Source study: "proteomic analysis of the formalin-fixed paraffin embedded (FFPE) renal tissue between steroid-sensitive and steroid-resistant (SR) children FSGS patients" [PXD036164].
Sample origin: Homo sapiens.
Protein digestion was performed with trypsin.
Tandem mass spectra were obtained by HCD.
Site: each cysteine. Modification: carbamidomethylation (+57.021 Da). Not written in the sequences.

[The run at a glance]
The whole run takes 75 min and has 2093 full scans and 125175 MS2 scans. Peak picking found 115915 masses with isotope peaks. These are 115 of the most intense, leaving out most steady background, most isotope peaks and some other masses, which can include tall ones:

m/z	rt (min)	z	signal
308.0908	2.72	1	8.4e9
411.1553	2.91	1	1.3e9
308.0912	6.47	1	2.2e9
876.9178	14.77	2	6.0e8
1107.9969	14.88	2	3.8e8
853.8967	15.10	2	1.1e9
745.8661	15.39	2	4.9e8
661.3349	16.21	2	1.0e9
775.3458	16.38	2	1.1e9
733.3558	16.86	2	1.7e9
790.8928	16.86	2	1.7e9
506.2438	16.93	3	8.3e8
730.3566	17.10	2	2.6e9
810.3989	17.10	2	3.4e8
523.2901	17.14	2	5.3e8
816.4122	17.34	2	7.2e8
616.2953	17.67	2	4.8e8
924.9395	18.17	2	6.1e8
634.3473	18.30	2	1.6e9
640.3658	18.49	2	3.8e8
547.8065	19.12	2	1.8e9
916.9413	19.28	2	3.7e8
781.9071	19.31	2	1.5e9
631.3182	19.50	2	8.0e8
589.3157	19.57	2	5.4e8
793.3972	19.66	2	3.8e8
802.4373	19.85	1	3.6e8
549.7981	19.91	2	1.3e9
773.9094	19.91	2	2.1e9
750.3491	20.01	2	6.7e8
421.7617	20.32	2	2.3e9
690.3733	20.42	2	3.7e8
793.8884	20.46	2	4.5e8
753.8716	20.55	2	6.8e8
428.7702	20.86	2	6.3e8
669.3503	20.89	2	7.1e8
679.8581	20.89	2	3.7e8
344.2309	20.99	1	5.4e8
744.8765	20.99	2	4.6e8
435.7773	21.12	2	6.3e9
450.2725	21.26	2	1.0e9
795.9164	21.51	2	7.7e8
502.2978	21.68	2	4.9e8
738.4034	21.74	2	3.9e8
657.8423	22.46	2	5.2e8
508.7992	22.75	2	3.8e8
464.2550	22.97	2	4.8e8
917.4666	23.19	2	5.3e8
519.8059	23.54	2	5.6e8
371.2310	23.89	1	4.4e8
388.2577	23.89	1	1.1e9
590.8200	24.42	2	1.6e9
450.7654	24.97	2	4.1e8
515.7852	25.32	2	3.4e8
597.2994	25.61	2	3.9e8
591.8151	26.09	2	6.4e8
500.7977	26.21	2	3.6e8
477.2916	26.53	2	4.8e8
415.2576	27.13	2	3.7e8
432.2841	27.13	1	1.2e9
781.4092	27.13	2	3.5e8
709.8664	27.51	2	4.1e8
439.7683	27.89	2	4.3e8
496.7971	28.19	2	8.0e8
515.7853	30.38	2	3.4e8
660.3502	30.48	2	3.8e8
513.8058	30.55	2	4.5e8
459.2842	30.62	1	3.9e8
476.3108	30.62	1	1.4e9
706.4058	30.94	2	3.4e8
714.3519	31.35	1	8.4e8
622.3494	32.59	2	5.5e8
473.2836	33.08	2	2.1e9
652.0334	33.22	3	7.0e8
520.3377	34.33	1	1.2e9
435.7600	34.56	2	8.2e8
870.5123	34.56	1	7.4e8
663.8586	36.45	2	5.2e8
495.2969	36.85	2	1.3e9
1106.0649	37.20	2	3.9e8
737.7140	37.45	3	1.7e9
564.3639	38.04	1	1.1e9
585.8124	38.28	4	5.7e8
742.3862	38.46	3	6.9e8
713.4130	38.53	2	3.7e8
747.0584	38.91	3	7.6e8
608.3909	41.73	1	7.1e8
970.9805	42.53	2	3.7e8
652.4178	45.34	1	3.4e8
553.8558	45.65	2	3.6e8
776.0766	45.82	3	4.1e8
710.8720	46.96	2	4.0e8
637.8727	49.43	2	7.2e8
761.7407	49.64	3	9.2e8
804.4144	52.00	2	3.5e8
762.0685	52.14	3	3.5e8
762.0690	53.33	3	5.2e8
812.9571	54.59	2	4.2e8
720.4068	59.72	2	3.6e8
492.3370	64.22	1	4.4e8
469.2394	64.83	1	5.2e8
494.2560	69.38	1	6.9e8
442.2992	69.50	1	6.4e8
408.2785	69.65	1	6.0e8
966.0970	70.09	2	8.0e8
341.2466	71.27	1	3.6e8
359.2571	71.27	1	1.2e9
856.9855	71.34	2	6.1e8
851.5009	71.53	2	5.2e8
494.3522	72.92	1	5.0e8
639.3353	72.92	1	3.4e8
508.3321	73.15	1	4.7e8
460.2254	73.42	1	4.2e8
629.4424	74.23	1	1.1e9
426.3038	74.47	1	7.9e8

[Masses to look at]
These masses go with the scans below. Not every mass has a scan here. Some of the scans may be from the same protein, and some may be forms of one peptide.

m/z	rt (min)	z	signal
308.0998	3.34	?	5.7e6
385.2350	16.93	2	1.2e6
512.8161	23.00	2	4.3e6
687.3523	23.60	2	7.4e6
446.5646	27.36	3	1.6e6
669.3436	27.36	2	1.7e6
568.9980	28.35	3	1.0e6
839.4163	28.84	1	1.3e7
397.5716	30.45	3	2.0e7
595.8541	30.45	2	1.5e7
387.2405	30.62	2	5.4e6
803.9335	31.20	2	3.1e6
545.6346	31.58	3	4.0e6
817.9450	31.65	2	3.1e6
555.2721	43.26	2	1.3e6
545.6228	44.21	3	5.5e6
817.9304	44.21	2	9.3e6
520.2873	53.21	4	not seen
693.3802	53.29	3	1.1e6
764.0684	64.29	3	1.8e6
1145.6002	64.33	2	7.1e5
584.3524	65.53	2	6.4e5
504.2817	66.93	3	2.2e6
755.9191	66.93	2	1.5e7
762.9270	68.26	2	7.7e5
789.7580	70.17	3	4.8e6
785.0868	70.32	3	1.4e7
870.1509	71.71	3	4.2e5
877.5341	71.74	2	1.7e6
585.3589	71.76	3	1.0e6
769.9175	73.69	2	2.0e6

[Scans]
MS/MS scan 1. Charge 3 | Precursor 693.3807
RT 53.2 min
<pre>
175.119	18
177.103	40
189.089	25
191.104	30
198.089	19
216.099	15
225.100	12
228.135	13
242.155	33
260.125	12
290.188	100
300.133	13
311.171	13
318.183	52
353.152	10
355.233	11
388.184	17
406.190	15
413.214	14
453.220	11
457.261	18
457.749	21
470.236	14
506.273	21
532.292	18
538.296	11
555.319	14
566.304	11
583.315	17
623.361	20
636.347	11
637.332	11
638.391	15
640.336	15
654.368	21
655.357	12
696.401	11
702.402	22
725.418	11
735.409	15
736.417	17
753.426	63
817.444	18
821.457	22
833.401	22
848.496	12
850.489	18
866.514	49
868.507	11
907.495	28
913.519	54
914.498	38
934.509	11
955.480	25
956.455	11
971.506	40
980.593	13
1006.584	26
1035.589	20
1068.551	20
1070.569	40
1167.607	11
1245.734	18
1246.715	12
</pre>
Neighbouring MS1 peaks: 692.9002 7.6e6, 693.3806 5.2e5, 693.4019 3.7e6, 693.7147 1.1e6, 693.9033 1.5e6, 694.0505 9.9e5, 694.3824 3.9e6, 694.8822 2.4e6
Plausible peptides:
* HSQFIGYPITLFVEK[+14.0157]ER - very weak, 20%
* HSQFIGYPITLFVEKE[+14.0157]R - very weak, 15%
* HSQFIGYPITLFVE[+14.0157]KER - very weak, 5%
Ion assignments for the leading candidate: y1 +R 175.119; y6 821.457; y8 +TL 1035.589; y10 +PI 1245.734; y10++ 623.361; b2 +HS 225.100; b3 +Q 353.152; b7 833.401

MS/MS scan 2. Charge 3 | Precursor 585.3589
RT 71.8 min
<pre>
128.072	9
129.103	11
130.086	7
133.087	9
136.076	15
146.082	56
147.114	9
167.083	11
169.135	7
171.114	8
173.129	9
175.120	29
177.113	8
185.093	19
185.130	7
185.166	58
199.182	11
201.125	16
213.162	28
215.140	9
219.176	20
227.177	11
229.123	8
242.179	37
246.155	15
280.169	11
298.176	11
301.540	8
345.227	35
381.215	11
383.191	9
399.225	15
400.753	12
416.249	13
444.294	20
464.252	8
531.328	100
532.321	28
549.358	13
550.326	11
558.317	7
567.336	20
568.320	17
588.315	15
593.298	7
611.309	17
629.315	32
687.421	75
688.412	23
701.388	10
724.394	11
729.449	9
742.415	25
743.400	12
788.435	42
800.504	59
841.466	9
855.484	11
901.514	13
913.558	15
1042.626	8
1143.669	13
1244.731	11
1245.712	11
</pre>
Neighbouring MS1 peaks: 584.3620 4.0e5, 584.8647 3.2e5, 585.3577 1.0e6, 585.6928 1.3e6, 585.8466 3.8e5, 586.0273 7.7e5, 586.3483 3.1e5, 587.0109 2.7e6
Plausible peptides:
* VLPSITTEILK[+27.9949]SVVAR - strong, 90%
Ion assignments: y1 +R 175.120; y2 +A 246.155; y3 +V 345.227; y4 +V 444.294; y5 +S 531.328; y6 +K[+27.9949] 687.421; y7 +L 800.504; y7++ 400.753; y9 +EI 1042.626; y10 +T 1143.669; y11 +T 1244.731; b2 +VL 213.162; b8 841.466; a2 185.166; internal-LPS-H2O 280.169; internal-LPS 298.176; internal-PSIT 399.225; internal-PSITTE 629.315

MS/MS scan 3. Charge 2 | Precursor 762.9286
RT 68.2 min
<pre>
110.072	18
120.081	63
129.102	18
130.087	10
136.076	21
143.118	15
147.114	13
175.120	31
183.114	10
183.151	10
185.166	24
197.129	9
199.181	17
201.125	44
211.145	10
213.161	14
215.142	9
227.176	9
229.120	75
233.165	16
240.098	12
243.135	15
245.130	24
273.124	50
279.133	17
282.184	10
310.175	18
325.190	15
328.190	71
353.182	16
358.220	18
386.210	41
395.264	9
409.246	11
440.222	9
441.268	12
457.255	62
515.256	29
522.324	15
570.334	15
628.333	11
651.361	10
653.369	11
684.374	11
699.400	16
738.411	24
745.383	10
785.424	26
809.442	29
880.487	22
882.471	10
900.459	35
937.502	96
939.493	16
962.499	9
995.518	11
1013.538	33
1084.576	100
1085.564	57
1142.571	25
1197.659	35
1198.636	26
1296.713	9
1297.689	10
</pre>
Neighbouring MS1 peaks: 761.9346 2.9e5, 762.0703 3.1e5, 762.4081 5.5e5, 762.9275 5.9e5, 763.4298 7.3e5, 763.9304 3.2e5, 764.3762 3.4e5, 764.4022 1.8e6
Plausible peptides: no confident match

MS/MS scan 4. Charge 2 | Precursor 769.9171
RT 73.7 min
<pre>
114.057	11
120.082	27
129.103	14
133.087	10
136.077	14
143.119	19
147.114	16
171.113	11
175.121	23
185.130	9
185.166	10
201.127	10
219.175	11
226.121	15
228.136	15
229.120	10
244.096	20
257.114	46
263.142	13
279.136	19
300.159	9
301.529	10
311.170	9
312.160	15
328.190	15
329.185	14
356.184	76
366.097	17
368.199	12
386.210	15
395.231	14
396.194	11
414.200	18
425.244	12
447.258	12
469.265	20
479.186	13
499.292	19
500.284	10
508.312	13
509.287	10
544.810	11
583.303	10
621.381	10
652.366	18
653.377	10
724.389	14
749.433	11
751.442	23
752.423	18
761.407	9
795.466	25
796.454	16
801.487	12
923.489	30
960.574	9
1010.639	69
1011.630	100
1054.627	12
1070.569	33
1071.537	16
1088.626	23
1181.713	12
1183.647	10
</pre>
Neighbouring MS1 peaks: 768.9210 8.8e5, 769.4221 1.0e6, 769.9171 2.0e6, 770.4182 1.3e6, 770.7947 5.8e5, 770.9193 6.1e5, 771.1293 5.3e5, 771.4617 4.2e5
Plausible peptides:
* [+27.9949]-EVVIFGAASELFTK - strong, 90%
Ion assignments: y1 +K 147.114; y3 +FT 395.231; y4 +L 508.312; y6 +SE 724.389; y9 +GAA 923.489; y10 +F 1070.569; y11 +I 1183.647; b2 +[+27.9949]-EV 257.114; b3 +V 356.184; b4 +I 469.265; y1-H2O 129.103; a2 229.120; a3 328.190; p-NH3++ 761.407; immonium F 120.082

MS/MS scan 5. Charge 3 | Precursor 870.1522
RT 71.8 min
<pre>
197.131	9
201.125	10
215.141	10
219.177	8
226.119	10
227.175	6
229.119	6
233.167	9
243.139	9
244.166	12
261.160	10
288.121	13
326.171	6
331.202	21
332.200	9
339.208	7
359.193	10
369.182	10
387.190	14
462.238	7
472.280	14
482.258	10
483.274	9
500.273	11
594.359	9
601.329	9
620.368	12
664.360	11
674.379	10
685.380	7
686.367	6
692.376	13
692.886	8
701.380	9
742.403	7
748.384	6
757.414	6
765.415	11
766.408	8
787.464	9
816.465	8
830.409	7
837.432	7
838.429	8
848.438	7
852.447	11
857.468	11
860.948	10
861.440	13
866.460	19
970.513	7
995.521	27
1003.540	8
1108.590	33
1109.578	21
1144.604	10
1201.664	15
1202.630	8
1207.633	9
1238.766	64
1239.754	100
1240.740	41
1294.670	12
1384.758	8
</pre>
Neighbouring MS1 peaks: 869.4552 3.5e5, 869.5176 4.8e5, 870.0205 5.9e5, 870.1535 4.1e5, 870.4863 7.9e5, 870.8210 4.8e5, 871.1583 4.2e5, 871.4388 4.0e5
Plausible peptides:
* IK[+14.0157]LIDM[+15.9949]LSEAGLSVIETTSFVSPK - very weak, 20%
* IKLIDM[+15.9949]LSE[+14.0157]AGLSVIETTSFVSPK - very weak, 10%
* IKLID[+14.0157]M[+15.9949]LSEAGLSVIETTSFVSPK - very weak, 5%
Ion assignments for the leading candidate: y2 +PK 244.166; y3 +S 331.202; y6 +SFV 664.360; y7 +T 765.415; y8 +T 866.460; y9 +E 995.521; y10 +I 1108.590; y11 +V 1207.633; y12 +S 1294.670; b11 1201.664; b11++ 601.329; b13++ +LS 701.380; y7-NH3 748.384; y8-H2O 848.438; b13-NH3 1384.758; b13-H2O++ 692.376; b13-NH3++ 692.886; b14-NH3++ 742.403; internal-SEA 288.121

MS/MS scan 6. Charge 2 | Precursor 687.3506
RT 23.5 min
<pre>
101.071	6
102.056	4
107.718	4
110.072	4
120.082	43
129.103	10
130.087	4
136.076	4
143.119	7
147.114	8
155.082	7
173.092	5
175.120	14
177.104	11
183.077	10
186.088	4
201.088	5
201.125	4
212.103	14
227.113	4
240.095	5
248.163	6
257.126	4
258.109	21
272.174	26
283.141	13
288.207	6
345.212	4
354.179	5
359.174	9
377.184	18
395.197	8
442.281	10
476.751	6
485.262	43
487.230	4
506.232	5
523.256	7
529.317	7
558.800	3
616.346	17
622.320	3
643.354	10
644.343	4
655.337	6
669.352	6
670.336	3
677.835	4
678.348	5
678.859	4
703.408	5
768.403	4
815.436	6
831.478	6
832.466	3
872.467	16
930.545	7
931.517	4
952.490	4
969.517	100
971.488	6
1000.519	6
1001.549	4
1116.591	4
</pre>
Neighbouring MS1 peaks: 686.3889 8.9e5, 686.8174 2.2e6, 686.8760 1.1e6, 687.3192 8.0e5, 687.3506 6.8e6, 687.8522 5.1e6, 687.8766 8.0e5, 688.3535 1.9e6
Plausible peptides:
* EAGFPGQASSPLGR - very strong, 99%
Ion assignments: y1 +R 175.120; y4 +PLG 442.281; y5 +S 529.317; y6 +S 616.346; y8 +QA 815.436; y9 +G 872.467; y10 +P 969.517; y10++ 485.262; y11 +F 1116.591; y11++ 558.800; b2 +EA 201.088; b3 +G 258.109; y10-NH3 952.490; y10-NH3++ 476.751; b2-H2O 183.077; b3-H2O 240.095; a1 102.056; a2 173.092; p-H2O++ 678.348; internal-PG 155.082; internal-PGQ 283.141; internal-PGQA 354.179; internal-GFPG 359.174; immonium Q 101.071; immonium F 120.082
Apparently also in the isolation window: AGGADAVQTVTGGLR (2+), giving b3 186.088; b4 257.126; y2 288.207; y8 831.478; y9 930.545; b11 971.488

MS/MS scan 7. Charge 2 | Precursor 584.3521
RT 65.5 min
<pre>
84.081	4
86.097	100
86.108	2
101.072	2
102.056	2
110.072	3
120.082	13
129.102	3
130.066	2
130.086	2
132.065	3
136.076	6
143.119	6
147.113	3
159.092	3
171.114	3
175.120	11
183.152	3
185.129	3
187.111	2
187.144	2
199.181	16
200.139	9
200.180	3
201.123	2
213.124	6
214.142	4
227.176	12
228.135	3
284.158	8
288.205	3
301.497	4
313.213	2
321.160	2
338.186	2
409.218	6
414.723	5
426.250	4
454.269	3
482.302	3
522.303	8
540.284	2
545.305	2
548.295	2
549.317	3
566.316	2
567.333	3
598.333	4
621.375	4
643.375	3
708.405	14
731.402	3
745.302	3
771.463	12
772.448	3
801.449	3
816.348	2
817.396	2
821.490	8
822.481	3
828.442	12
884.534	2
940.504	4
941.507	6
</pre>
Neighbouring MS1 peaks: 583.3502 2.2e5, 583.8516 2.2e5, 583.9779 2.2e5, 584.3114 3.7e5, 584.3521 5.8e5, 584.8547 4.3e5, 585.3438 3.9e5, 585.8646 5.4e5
Plausible peptides:
* [+27.9949]-ALALGALQNIR - weak, 40%
Ion assignments: y1 +R 175.120; y2 +I 288.205; y8 884.534; b2 +[+27.9949]-AL 213.124; b3 +A 284.158; b5 +LG 454.269; a2 185.129; immonium L/I 86.097; immonium Q 101.072

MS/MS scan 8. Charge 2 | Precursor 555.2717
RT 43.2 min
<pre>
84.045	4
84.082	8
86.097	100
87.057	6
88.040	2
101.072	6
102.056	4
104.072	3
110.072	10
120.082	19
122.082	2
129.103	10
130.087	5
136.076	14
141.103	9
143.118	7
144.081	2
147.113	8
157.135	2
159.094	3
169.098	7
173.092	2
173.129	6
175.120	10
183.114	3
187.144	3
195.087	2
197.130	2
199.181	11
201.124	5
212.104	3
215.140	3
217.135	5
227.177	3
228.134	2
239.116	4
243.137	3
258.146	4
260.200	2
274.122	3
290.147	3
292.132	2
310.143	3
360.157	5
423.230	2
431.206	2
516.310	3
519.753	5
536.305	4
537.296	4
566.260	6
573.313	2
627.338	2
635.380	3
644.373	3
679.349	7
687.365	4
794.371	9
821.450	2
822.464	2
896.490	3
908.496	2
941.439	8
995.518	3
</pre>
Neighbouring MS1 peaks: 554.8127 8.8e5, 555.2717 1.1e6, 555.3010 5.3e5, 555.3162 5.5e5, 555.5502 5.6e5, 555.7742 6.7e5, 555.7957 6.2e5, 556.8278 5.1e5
Plausible peptides:
* APFDLFEN[+0.9840]R - very strong, 99%
Ion assignments: y1 +R 175.120; y2 +N[+0.9840] 290.147; y4 +FE 566.260; y5 +L 679.349; y6 +D 794.371; y7 +F 941.439; y8++ +P 519.753; b2 +AP 169.098; a2 141.103; internal-PFD 360.157; immonium E-H2O 84.045; immonium L/I 86.097; immonium D 88.040; immonium E 102.056; immonium F 120.082

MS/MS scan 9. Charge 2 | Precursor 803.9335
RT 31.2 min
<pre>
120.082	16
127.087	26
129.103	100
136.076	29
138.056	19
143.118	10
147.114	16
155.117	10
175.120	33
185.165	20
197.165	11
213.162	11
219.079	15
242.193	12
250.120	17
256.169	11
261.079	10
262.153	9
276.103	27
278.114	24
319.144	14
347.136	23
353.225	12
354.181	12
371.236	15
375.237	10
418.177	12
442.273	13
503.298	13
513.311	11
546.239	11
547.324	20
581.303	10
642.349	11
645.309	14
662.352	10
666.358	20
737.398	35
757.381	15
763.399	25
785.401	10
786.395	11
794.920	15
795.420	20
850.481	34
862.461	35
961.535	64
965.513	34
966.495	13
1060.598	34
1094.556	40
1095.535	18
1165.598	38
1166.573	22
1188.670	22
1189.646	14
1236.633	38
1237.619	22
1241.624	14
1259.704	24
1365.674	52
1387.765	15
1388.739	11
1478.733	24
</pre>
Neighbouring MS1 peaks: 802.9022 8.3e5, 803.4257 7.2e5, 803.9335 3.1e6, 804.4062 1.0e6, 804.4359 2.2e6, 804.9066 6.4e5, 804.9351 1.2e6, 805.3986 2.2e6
Plausible peptides:
* KLEAAEDIAYQLSR - very strong, 99%
Ion assignments: y1 +R 175.120; y2 +S 262.153; y3 +L 375.237; y4 +Q 503.298; y5 +Y 666.358; y6 +A 737.398; y7 +I 850.481; y8 +D 965.513; y9 +E 1094.556; y10 +A 1165.598; y11 +A 1236.633; y12 +E 1365.674; y13 +L 1478.733; b3 +KLE 371.236; b4 +A 442.273; b5 +A 513.311; b6 +E 642.349; b7 +D 757.381; b3-H2O 353.225; p-H2O++ 794.920; p-NH3++ 795.420; immonium Y 136.076
Apparently also in the isolation window: AM[+15.9949]GAAQVVVTDLSATR (2+), giving b3 276.103; b5 418.177; b6 546.239; y5 547.324; b7 645.309; y6 662.352; y7 763.399; y9 961.535; y11 1188.670; y12 1259.704; y14 1387.765

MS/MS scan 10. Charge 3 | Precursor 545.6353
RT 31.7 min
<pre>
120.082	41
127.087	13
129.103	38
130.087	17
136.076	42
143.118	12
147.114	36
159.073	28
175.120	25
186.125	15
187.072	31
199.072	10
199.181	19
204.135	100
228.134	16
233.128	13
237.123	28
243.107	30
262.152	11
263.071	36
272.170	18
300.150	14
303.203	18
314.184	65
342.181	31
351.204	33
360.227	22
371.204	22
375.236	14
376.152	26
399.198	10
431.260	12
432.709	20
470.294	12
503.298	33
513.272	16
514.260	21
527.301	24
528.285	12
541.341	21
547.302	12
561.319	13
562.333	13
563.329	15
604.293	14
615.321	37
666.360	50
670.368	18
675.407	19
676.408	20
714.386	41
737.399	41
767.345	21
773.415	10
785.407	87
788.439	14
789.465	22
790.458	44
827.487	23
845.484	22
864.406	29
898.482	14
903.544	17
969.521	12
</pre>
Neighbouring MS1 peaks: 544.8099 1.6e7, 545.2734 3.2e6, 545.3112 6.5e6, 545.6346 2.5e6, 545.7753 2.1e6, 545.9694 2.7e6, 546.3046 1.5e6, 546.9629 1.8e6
Against scan 9, this peptide measures about 28.03 Da heavier. Shared peaks include scan 9's y1, y2, y3, y4, y5 and y6. Shifted by that mass: that scan's b4 to 470.294, b5 to 541.341, b6 to 670.368, b7 to 785.407.
Plausible peptides:
* K[+14.0157]LE[+14.0157]AAEDIAYQLSR - moderate, 70%
Ion assignments: y1 +R 175.120; y2 +S 262.152; y3 +L 375.236; y4 +Q 503.298; y5 +Y 666.360; y6 +A 737.399; b4 470.294; b5 +A 541.341; b6 +E 670.368; b7 +D 785.407; b8 +I 898.482; b9 +A 969.521; immonium Y 136.076

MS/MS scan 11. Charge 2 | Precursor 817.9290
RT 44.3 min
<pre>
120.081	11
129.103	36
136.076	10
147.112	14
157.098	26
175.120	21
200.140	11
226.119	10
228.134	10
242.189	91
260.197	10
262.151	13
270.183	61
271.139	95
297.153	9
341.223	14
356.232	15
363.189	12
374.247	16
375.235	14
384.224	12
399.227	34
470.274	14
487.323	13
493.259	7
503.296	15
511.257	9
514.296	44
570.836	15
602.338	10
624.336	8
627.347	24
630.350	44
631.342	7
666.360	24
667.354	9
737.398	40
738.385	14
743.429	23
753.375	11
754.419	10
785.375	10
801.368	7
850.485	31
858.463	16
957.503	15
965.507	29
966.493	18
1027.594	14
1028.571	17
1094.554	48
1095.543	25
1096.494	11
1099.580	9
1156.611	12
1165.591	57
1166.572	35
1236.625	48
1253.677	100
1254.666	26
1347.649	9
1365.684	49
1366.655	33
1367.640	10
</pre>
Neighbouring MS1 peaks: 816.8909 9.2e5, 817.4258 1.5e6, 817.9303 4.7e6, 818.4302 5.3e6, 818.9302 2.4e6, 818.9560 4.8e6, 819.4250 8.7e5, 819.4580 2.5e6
Relative to scan 9, this peptide measures about 27.99 Da heavier. The peaks in common include scan 9's y5, y6, y7, y8, y9, y10, y11 and y12. Moved by the same mass: that scan's b3 to 399.227, b7 to 785.375.
Plausible peptides:
* K[+27.9949]LEAAEDIAYQLSR - strong, 85%
Ion assignments: y1 +R 175.120; y2 +S 262.151; y3 +L 375.235; y4 +Q 503.296; y5 +Y 666.360; y6 +A 737.398; y7 +I 850.485; y8 +D 965.507; y9 +E 1094.554; y10 +A 1165.591; y11 +A 1236.625; y12 +E 1365.684; b2 +K[+27.9949]L 270.183; b3 +E 399.227; b7 785.375; y12-H2O 1347.649; a1 129.103; a2 242.189; immonium Y 136.076

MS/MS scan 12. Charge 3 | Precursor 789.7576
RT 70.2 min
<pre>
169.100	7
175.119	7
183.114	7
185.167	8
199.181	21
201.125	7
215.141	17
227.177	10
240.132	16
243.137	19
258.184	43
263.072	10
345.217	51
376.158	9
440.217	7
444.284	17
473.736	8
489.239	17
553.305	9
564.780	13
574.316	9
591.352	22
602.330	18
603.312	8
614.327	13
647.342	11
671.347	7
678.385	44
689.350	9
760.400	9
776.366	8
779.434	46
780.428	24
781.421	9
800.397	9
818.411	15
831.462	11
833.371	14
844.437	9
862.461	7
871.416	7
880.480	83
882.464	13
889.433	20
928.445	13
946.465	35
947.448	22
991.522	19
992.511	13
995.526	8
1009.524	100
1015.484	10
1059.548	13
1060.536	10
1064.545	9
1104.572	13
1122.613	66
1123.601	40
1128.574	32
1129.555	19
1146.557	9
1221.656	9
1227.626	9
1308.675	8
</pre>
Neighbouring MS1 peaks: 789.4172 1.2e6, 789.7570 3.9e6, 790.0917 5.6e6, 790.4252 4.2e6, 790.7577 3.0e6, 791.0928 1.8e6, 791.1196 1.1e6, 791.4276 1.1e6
Plausible peptides: no peptide assigned

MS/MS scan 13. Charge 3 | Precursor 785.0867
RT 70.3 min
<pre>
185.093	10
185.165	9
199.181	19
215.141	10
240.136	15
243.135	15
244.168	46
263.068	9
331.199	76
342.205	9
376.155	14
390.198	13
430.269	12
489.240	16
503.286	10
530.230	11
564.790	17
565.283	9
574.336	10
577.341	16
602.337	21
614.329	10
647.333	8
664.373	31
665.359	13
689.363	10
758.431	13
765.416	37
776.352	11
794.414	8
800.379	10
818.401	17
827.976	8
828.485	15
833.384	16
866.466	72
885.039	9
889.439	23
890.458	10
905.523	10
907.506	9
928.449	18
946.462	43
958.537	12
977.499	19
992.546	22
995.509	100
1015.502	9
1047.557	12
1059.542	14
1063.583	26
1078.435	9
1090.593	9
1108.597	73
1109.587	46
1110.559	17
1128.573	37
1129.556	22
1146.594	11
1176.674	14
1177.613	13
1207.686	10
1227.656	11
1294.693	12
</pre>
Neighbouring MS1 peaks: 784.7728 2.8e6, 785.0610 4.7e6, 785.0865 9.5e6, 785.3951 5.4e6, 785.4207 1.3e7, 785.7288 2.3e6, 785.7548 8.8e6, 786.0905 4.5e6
Plausible peptides:
* LIDM[+15.9949]LSEAGLSVIETTSFVSPK - very strong, 99%
Ion assignments: y2 +PK 244.168; y3 +S 331.199; y4 +V 430.269; y5 +F 577.341; y6 +S 664.373; y7 +T 765.416; y8 +T 866.466; y9 +E 995.509; y10 +I 1108.597; y12 +SV 1294.693; b3 +LID 342.205; b4 +M[+15.9949] 489.240; b6 +LS 689.363; b7 +E 818.401; b8 +A 889.439; b9 +G 946.462; b10 +L 1059.542; b11 +S 1146.594; y9-H2O 977.499; y10-H2O 1090.593; b9-H2O 928.449; b11-H2O 1128.573; a2 199.181; internal-SP 185.093; internal-IE-CO 215.141; internal-IE 243.135; internal-IDM[+15.9949] 376.155

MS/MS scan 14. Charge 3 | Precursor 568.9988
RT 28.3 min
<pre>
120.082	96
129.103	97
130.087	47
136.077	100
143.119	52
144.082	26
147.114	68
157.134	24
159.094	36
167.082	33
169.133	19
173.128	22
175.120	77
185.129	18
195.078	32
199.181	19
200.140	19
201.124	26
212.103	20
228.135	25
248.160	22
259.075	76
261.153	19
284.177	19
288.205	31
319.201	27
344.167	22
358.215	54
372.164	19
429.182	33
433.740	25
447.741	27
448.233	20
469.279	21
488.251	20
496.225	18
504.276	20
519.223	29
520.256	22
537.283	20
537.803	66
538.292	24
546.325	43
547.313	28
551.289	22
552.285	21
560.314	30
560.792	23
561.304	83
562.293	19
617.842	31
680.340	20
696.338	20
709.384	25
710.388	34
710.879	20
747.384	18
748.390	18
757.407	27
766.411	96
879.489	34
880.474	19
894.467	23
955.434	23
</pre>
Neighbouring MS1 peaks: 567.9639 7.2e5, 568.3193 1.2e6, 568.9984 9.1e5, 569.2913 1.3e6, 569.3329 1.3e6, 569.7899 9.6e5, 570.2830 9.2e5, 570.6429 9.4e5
Plausible peptides:
* LDSGK[+14.0157]ELHINLIPNK - weak, 50%
* LDSGKE[+14.0157]LHINLIPNK - very weak, 20%
* LD[+14.0157]SGKELHINLIPNK - very weak, 15%
Ion assignments for the leading candidate: y1 +K 147.114; y2 +N 261.153; y3 +P 358.215; b7 757.407; b8 +H 894.467; b8++ 447.741; b9++ +I 504.276; b10++ +N 561.304; b11++ +L 617.842; y1-H2O 129.103; y1-NH3 130.087; y5-NH3++ 284.177; b10-H2O++ 552.285; a2 201.124

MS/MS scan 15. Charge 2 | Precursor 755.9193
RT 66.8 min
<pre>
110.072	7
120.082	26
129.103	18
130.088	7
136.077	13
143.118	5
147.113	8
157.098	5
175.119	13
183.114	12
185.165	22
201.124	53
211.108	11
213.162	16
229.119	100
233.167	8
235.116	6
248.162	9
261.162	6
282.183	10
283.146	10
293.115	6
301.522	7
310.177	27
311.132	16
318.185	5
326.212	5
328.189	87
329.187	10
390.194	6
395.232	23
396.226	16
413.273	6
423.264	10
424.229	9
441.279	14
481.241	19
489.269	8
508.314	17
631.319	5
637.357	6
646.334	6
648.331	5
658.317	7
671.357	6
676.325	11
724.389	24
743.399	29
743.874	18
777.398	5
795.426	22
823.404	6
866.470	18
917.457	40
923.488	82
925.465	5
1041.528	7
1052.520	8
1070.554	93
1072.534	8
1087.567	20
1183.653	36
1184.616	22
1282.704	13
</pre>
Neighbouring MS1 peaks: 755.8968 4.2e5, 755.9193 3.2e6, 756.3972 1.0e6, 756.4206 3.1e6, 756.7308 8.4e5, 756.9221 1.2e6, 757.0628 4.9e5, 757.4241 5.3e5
Against scan 4, the neutral mass is about 28.00 Da lighter. Recurring here: scan 4's y1, y3, y4, y6, y9, y10 and y11. Shifted by that mass: scan 4's b2 to 229.119, b3 to 328.189, b4 to 441.279.
Plausible peptides:
* EVVIFGAASELFTK - very strong, 99%
Ion assignments: y1 +K 147.113; y2 +T 248.162; y3 +F 395.232; y4 +L 508.314; y5 +E 637.357; y6 +S 724.389; y7 +A 795.426; y8 +A 866.470; y9 +G 923.488; y10 +F 1070.554; y11 +I 1183.653; y12 +V 1282.704; b2 +EV 229.119; b3 +V 328.189; b4 +I 441.279; y1-H2O 129.103; y1-NH3 130.088; b2-H2O 211.108; b3-H2O 310.177; b4-H2O 423.264; a2 201.124; internal-VI-CO 185.165; internal-VI 213.162; internal-IF-CO 233.167; internal-IF 261.162; internal-IFG 318.185; immonium F 120.082

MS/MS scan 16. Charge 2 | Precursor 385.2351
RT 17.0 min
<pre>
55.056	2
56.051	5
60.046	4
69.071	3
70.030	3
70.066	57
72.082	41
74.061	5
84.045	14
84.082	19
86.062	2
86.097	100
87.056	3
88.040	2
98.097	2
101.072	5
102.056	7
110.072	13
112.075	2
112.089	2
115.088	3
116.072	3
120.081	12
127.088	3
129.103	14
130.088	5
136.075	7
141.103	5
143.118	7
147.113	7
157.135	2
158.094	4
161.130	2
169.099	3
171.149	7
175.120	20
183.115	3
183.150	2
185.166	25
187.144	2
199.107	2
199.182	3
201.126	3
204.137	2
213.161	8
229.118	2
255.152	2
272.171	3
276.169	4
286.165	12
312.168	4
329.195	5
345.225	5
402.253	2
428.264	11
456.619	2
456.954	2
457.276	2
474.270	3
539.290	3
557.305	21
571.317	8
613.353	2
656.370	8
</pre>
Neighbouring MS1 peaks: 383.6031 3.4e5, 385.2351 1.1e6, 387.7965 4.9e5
Plausible peptides:
* IVEVGPR - very strong, 99%
Ion assignments: y1 +R 175.120; y2 +P 272.171; y3 +G 329.195; y4 +V 428.264; y5 +E 557.305; y6 +V 656.370; b2 +IV 213.161; y1-NH3 158.094; y3-NH3 312.168; y5-H2O 539.290; a2 185.166; internal-VE-CO 201.126; internal-VE 229.118; immonium P 70.066; immonium V 72.082; immonium E-H2O 84.045; immonium L/I 86.097; immonium E 102.056

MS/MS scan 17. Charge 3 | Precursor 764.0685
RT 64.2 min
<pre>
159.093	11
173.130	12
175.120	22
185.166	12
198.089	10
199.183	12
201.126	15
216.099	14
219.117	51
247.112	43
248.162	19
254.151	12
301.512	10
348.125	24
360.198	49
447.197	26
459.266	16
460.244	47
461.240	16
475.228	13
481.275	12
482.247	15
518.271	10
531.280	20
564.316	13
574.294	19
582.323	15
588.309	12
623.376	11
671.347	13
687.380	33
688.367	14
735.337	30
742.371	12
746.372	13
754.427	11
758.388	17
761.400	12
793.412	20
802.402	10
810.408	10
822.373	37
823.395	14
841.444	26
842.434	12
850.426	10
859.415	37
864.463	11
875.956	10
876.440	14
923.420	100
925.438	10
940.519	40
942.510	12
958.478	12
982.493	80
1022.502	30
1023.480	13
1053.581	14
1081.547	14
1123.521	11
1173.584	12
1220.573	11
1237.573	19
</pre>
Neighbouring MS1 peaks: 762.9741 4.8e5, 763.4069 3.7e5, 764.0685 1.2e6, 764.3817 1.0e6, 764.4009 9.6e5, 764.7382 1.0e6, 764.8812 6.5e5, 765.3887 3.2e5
Plausible peptides:
* M[+15.9949]VLVDLPGVINTVTSGM[+15.9949]APDTK - very strong, 99%
Ion assignments: y2 +TK 248.162; y4 +PD 460.244; y5 +A 531.280; y7 +GM[+15.9949] 735.337; y8 +S 822.373; y9 +T 923.420; y10 +V 1022.502; y11 +T 1123.521; y12 +N 1237.573; y16++ 802.402; b2 +M[+15.9949]V 247.112; b3 +L 360.198; b4 +V 459.266; b5 +D 574.294; b6 +L 687.380; b8 +PG 841.444; b9 +V 940.519; y9-CH4SO 859.415; y12-CH4SO 1173.584; y12-NH3 1220.573; y16-H2O++ 793.412; y17-NH3++ 850.426; b6-CH4SO 623.376; a2 219.117; p-NH3+++ 758.388; internal-TV-CO 173.130; internal-NT-H2O 198.089; internal-TV 201.126; internal-NT 216.099; internal-PGV 254.151

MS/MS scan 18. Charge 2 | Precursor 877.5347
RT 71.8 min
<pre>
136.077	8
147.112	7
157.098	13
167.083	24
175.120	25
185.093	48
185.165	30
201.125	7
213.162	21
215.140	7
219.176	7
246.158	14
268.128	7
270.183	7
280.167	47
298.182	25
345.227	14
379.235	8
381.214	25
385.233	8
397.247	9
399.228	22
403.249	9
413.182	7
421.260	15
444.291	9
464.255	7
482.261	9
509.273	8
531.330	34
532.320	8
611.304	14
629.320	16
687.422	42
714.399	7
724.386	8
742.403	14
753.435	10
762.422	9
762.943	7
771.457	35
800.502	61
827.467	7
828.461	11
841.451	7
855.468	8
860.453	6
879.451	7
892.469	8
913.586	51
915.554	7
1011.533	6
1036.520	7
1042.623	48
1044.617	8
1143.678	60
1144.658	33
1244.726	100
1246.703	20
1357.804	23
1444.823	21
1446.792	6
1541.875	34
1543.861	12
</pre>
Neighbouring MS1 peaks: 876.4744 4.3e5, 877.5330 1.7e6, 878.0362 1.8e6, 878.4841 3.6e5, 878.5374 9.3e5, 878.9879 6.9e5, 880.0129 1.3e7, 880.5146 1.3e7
The same neutral mass as scan 2, at another charge and at about the same time. Shared peaks include that scan's y3, y4, y5, y6, y7, y9, y10 and y11.
Plausible peptides:
* VLPSITTEILK[+27.9949]SVVAR - strong, 90%
Ion assignments: y1 +R 175.120; y2 +A 246.158; y3 +V 345.227; y4 +V 444.291; y5 +S 531.330; y6 +K[+27.9949] 687.422; y7 +L 800.502; y8 +I 913.586; y9 +E 1042.623; y10 +T 1143.678; y11 +T 1244.726; y12 +I 1357.804; y13 +S 1444.823; y14 +P 1541.875; y14++ 771.457; b2 +VL 213.162; b4 +PS 397.247; b8 841.451; y13-NH3++ 714.399; y14-NH3++ 762.943; b4-H2O 379.235; a2 185.165; internal-PS-CO 157.098; internal-PS-H2O 167.083; internal-PS 185.093; internal-SI 201.125; internal-IT 215.140; internal-LK[+27.9949] 270.183; internal-PSIT 399.228; internal-PSITTE 629.320

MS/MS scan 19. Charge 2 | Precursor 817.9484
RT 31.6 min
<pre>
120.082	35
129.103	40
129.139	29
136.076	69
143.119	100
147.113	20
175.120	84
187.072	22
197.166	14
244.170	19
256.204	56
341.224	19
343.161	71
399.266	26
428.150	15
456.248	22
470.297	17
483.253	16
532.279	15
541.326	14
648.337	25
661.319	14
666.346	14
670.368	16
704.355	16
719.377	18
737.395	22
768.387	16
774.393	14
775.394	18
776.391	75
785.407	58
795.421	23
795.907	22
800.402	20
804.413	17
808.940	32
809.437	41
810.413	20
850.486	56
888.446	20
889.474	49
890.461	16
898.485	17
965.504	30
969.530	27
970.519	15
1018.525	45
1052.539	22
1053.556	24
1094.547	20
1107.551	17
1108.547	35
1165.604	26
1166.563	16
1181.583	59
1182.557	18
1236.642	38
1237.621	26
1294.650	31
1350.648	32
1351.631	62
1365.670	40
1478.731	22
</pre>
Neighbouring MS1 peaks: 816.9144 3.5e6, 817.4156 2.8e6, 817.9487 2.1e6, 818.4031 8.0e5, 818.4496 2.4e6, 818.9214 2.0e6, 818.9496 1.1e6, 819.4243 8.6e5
Compared with scan 9, this peptide measures about 28.03 Da heavier. The peaks in common include scan 9's y1, y5, y6, y7, y8, y9, y10 and y11. Shifted by that mass: that scan's b3 to 399.266, b4 to 470.297, b6 to 670.368, b7 to 785.407.
Plausible peptides:
* K[+14.0157]LE[+14.0157]AAEDIAYQLSR - strong, 90%
Ion assignments: y1 +R 175.120; y5 666.346; y6 +A 737.395; y7 +I 850.486; y8 +D 965.504; y8++ 483.253; y9 +E 1094.547; y10 +A 1165.604; y11 +A 1236.642; b2 +K[+14.0157]L 256.204; b3 +E[+14.0157] 399.266; b4 +A 470.297; b5 +A 541.326; b6 +E 670.368; b7 +D 785.407; b8 +I 898.485; b9 +A 969.530; y5-H2O 648.337; y6-H2O 719.377; b7-NH3 768.387; p-H2O++ 808.940; p-NH3++ 809.437; immonium Y 136.076

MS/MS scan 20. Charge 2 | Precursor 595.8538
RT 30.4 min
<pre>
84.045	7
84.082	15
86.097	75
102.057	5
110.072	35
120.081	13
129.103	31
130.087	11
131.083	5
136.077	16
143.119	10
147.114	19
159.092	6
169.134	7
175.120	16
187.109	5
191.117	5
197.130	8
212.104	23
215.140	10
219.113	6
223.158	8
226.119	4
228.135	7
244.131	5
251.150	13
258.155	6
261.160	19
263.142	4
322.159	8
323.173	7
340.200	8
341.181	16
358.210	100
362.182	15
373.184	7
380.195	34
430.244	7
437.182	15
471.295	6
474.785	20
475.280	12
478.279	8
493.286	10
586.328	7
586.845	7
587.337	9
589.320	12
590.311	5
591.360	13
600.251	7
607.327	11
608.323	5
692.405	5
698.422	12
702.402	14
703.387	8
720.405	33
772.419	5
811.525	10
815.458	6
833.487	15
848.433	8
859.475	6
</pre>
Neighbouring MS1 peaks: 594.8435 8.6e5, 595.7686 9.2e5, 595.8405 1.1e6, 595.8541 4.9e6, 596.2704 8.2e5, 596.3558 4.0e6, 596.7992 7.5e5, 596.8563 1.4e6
Plausible peptides:
* ELHINLIPNK - very strong, 99%
Ion assignments: y1 +K 147.114; y2 +N 261.160; y3 +P 358.210; y4 +I 471.295; y6 +NL 698.422; y8++ +HI 474.785; b3 +ELH 380.195; b4 +I 493.286; b5 +N 607.327; b6 +L 720.405; b7 +I 833.487; y1-H2O 129.103; y1-NH3 130.087; y2-NH3 244.131; y3-H2O 340.200; y3-NH3 341.181; b3-H2O 362.182; b5-H2O 589.320; b6-H2O 702.402; b6-NH3 703.387; a1 102.057; a2 215.140; p-H2O++ 586.845; p-NH3++ 587.337; internal-PN 212.104; internal-LH-CO 223.158; internal-IN 228.135; internal-LH 251.150; internal-LHIN 478.279; immonium E-H2O 84.045; immonium K-NH3 84.082; immonium L/I 86.097; immonium H 110.072

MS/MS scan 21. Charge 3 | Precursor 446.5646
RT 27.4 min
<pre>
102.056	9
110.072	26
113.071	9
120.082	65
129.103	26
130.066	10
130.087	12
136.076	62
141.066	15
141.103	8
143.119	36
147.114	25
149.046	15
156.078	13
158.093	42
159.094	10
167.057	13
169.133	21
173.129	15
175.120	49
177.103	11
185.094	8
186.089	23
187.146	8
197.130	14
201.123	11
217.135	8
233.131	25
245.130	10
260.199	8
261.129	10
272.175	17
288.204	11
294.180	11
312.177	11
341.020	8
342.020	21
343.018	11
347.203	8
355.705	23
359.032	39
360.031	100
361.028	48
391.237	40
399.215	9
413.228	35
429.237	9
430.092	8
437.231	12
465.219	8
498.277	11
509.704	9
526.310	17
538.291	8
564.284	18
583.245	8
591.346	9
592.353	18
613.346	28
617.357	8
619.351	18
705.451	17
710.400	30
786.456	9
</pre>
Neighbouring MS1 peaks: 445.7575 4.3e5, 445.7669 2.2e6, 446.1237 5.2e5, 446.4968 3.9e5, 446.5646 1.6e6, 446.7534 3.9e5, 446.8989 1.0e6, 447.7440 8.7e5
Plausible peptides:
* M[+15.9949]LGFYPSITHR - very strong, 99%
Ion assignments: y1 +R 175.120; y2 +H 312.177; y3 +T 413.228; y4 +I 526.310; y5 +S 613.346; y6 +P 710.400; y6++ 355.705; y7++ +Y 437.231; b2 +M[+15.9949]L 261.129; b4 +GF 465.219; y1-NH3 158.093; b2-CH4SO 197.130; b5-CH4SO 564.284; a2 233.131; immonium H 110.072; immonium F 120.082; immonium Y 136.076; y1-NH3 isotope 159.094

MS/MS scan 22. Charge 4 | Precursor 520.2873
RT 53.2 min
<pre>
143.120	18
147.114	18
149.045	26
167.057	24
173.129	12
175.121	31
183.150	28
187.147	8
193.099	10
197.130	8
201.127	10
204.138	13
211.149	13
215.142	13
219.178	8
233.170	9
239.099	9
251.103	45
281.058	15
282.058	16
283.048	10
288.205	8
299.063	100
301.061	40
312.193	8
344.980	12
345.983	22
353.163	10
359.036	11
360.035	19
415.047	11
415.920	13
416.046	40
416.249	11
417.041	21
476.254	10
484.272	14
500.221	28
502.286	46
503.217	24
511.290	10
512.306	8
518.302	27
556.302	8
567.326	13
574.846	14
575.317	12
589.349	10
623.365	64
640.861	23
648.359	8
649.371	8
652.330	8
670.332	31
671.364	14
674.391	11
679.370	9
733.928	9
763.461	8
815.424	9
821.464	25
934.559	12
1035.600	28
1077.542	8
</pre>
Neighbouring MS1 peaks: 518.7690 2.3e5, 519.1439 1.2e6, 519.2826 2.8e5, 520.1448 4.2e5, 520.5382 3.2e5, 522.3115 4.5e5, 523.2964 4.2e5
Plausible peptides:
* HSQFIGYPITLFVEK[+14.0157]ER - weak, 50%
* HSQFIGYPITLFVE[+14.0157]KER - very weak, 20%
* HSQFIGYPITLFVEKE[+14.0157]R - very weak, 20%
Ion assignments for the leading candidate: y1 +R 175.121; y4 +EK[+14.0157]E 575.317; y5 +V 674.391; y6 +F 821.464; y7 +L 934.559; y7+++ 312.193; y8 +T 1035.600; y8++ 518.302; y9++ +I 574.846; y10++ +P 623.365; y10+++ 415.920; b3 +HSQ 353.163; b4 +F 500.221; b6 +IG 670.332; b6-H2O 652.330; internal-SQFI 476.254

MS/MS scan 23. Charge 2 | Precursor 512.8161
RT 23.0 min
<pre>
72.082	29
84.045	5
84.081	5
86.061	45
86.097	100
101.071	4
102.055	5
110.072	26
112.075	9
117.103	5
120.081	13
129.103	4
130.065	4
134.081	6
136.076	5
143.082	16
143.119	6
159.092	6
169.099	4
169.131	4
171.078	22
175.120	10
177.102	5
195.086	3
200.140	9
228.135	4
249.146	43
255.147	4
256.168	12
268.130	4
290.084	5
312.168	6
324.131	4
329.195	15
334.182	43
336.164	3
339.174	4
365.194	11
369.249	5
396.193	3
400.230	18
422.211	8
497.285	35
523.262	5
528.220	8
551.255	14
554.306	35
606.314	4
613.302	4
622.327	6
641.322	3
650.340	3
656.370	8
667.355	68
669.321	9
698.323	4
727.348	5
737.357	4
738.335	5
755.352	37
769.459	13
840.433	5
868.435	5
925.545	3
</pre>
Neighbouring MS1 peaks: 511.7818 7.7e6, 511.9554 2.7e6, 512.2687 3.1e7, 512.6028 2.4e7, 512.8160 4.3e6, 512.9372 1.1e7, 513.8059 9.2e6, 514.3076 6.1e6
Plausible peptides:
* VK[+27.9949]IVEVGPR - weak, 40%
* [+27.9949]-VKIVEVGPR - very weak, 15%
Ion assignments for the leading candidate: y1 +R 175.120; y3 +GP 329.195; y6 +VEV 656.370; y7 +I 769.459; y8 +K[+27.9949] 925.545; b2 +VK[+27.9949] 256.168; b3 +I 369.249; y2-NH3 255.147; y3-NH3 312.168; immonium V 72.082; immonium E-H2O 84.045; immonium L/I 86.097; immonium E 102.055

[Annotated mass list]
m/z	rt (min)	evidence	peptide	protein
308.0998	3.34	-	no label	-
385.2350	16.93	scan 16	IVEVGPR	HMGCL (or a close relative)
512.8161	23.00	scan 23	VK[+27.9949]IVEVGPR (only a guess)	HMGCL (or a close relative), if the peptide is right
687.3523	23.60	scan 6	EAGFPGQASSPLGR	COQ8A
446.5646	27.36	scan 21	M[+15.9949]LGFYPSITHR	MT-ND5
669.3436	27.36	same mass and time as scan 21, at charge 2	M[+15.9949]LGFYPSITHR	MT-ND5
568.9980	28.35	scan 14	LDSGK[+14.0157]ELHINLIPNK (site uncertain)	HSP90AA1 (or a close relative)
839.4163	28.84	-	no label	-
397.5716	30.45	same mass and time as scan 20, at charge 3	ELHINLIPNK	HSP90AA1 (or a close relative)
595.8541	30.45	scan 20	ELHINLIPNK	HSP90AA1 (or a close relative)
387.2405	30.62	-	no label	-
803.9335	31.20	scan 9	KLEAAEDIAYQLSR	PHB1
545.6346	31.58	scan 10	K[+14.0157]LE[+14.0157]AAEDIAYQLSR (uncertain)	PHB1, if the peptide is right
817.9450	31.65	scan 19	K[+14.0157]LE[+14.0157]AAEDIAYQLSR	PHB1
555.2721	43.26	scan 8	APFDLFEN[+0.9840]R	HSP90AA1
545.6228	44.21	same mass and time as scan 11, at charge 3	K[+27.9949]LEAAEDIAYQLSR	PHB1
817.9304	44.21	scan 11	K[+27.9949]LEAAEDIAYQLSR	PHB1
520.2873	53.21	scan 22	HSQFIGYPITLFVEK[+14.0157]ER (site uncertain)	HSP90AA1
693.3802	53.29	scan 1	HSQFIGYPITLFVEK[+14.0157]ER (only a guess)	HSP90AA1, if the peptide is right
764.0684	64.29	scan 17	M[+15.9949]VLVDLPGVINTVTSGM[+15.9949]APDTK	OPA1
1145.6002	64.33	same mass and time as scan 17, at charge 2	M[+15.9949]VLVDLPGVINTVTSGM[+15.9949]APDTK	OPA1
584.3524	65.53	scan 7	[+27.9949]-ALALGALQNIR (only a guess)	COL12A1, if the peptide is right
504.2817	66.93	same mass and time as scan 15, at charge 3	EVVIFGAASELFTK	HMGCL
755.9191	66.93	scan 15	EVVIFGAASELFTK	HMGCL
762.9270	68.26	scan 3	no label	-
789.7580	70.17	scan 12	no label	-
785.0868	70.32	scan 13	LIDM[+15.9949]LSEAGLSVIETTSFVSPK	HMGCL
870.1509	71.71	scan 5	IK[+14.0157]LIDM[+15.9949]LSEAGLSVIETTSFVSPK (only a guess)	HMGCL, if the peptide is right
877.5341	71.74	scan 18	VLPSITTEILK[+27.9949]SVVAR	PHB1
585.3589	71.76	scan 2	VLPSITTEILK[+27.9949]SVVAR	PHB1
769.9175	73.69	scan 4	[+27.9949]-EVVIFGAASELFTK	HMGCL

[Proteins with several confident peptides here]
- Scans 2, 9, 11, 18 and 19: 2 peptides of Prohibitin 1 (PHB1, P35232). These scans cover residues 118-133 and 240-253 of its 272 residues. Scan 10 may belong here too.
- Scans 4, 13, 15 and 16: 3 peptides of Hydroxymethylglutaryl-CoA lyase, mitochondrial (HMGCL, P35914). These scans cover residues 35-41, 59-80 and 123-136 of its 325 residues. 1 of the peptides could also come from a close relative. Scans 5 and 23 may belong here too.
- Scans 8, 14, 20 and 22: 4 peptides of Heat shock protein HSP 90-alpha (HSP90AA1, P07900). These scans cover residues 70-84, 210-226 and 347-355 of its 732 residues. 2 of the peptides could also come from a close relative. Scan 1 may belong here too.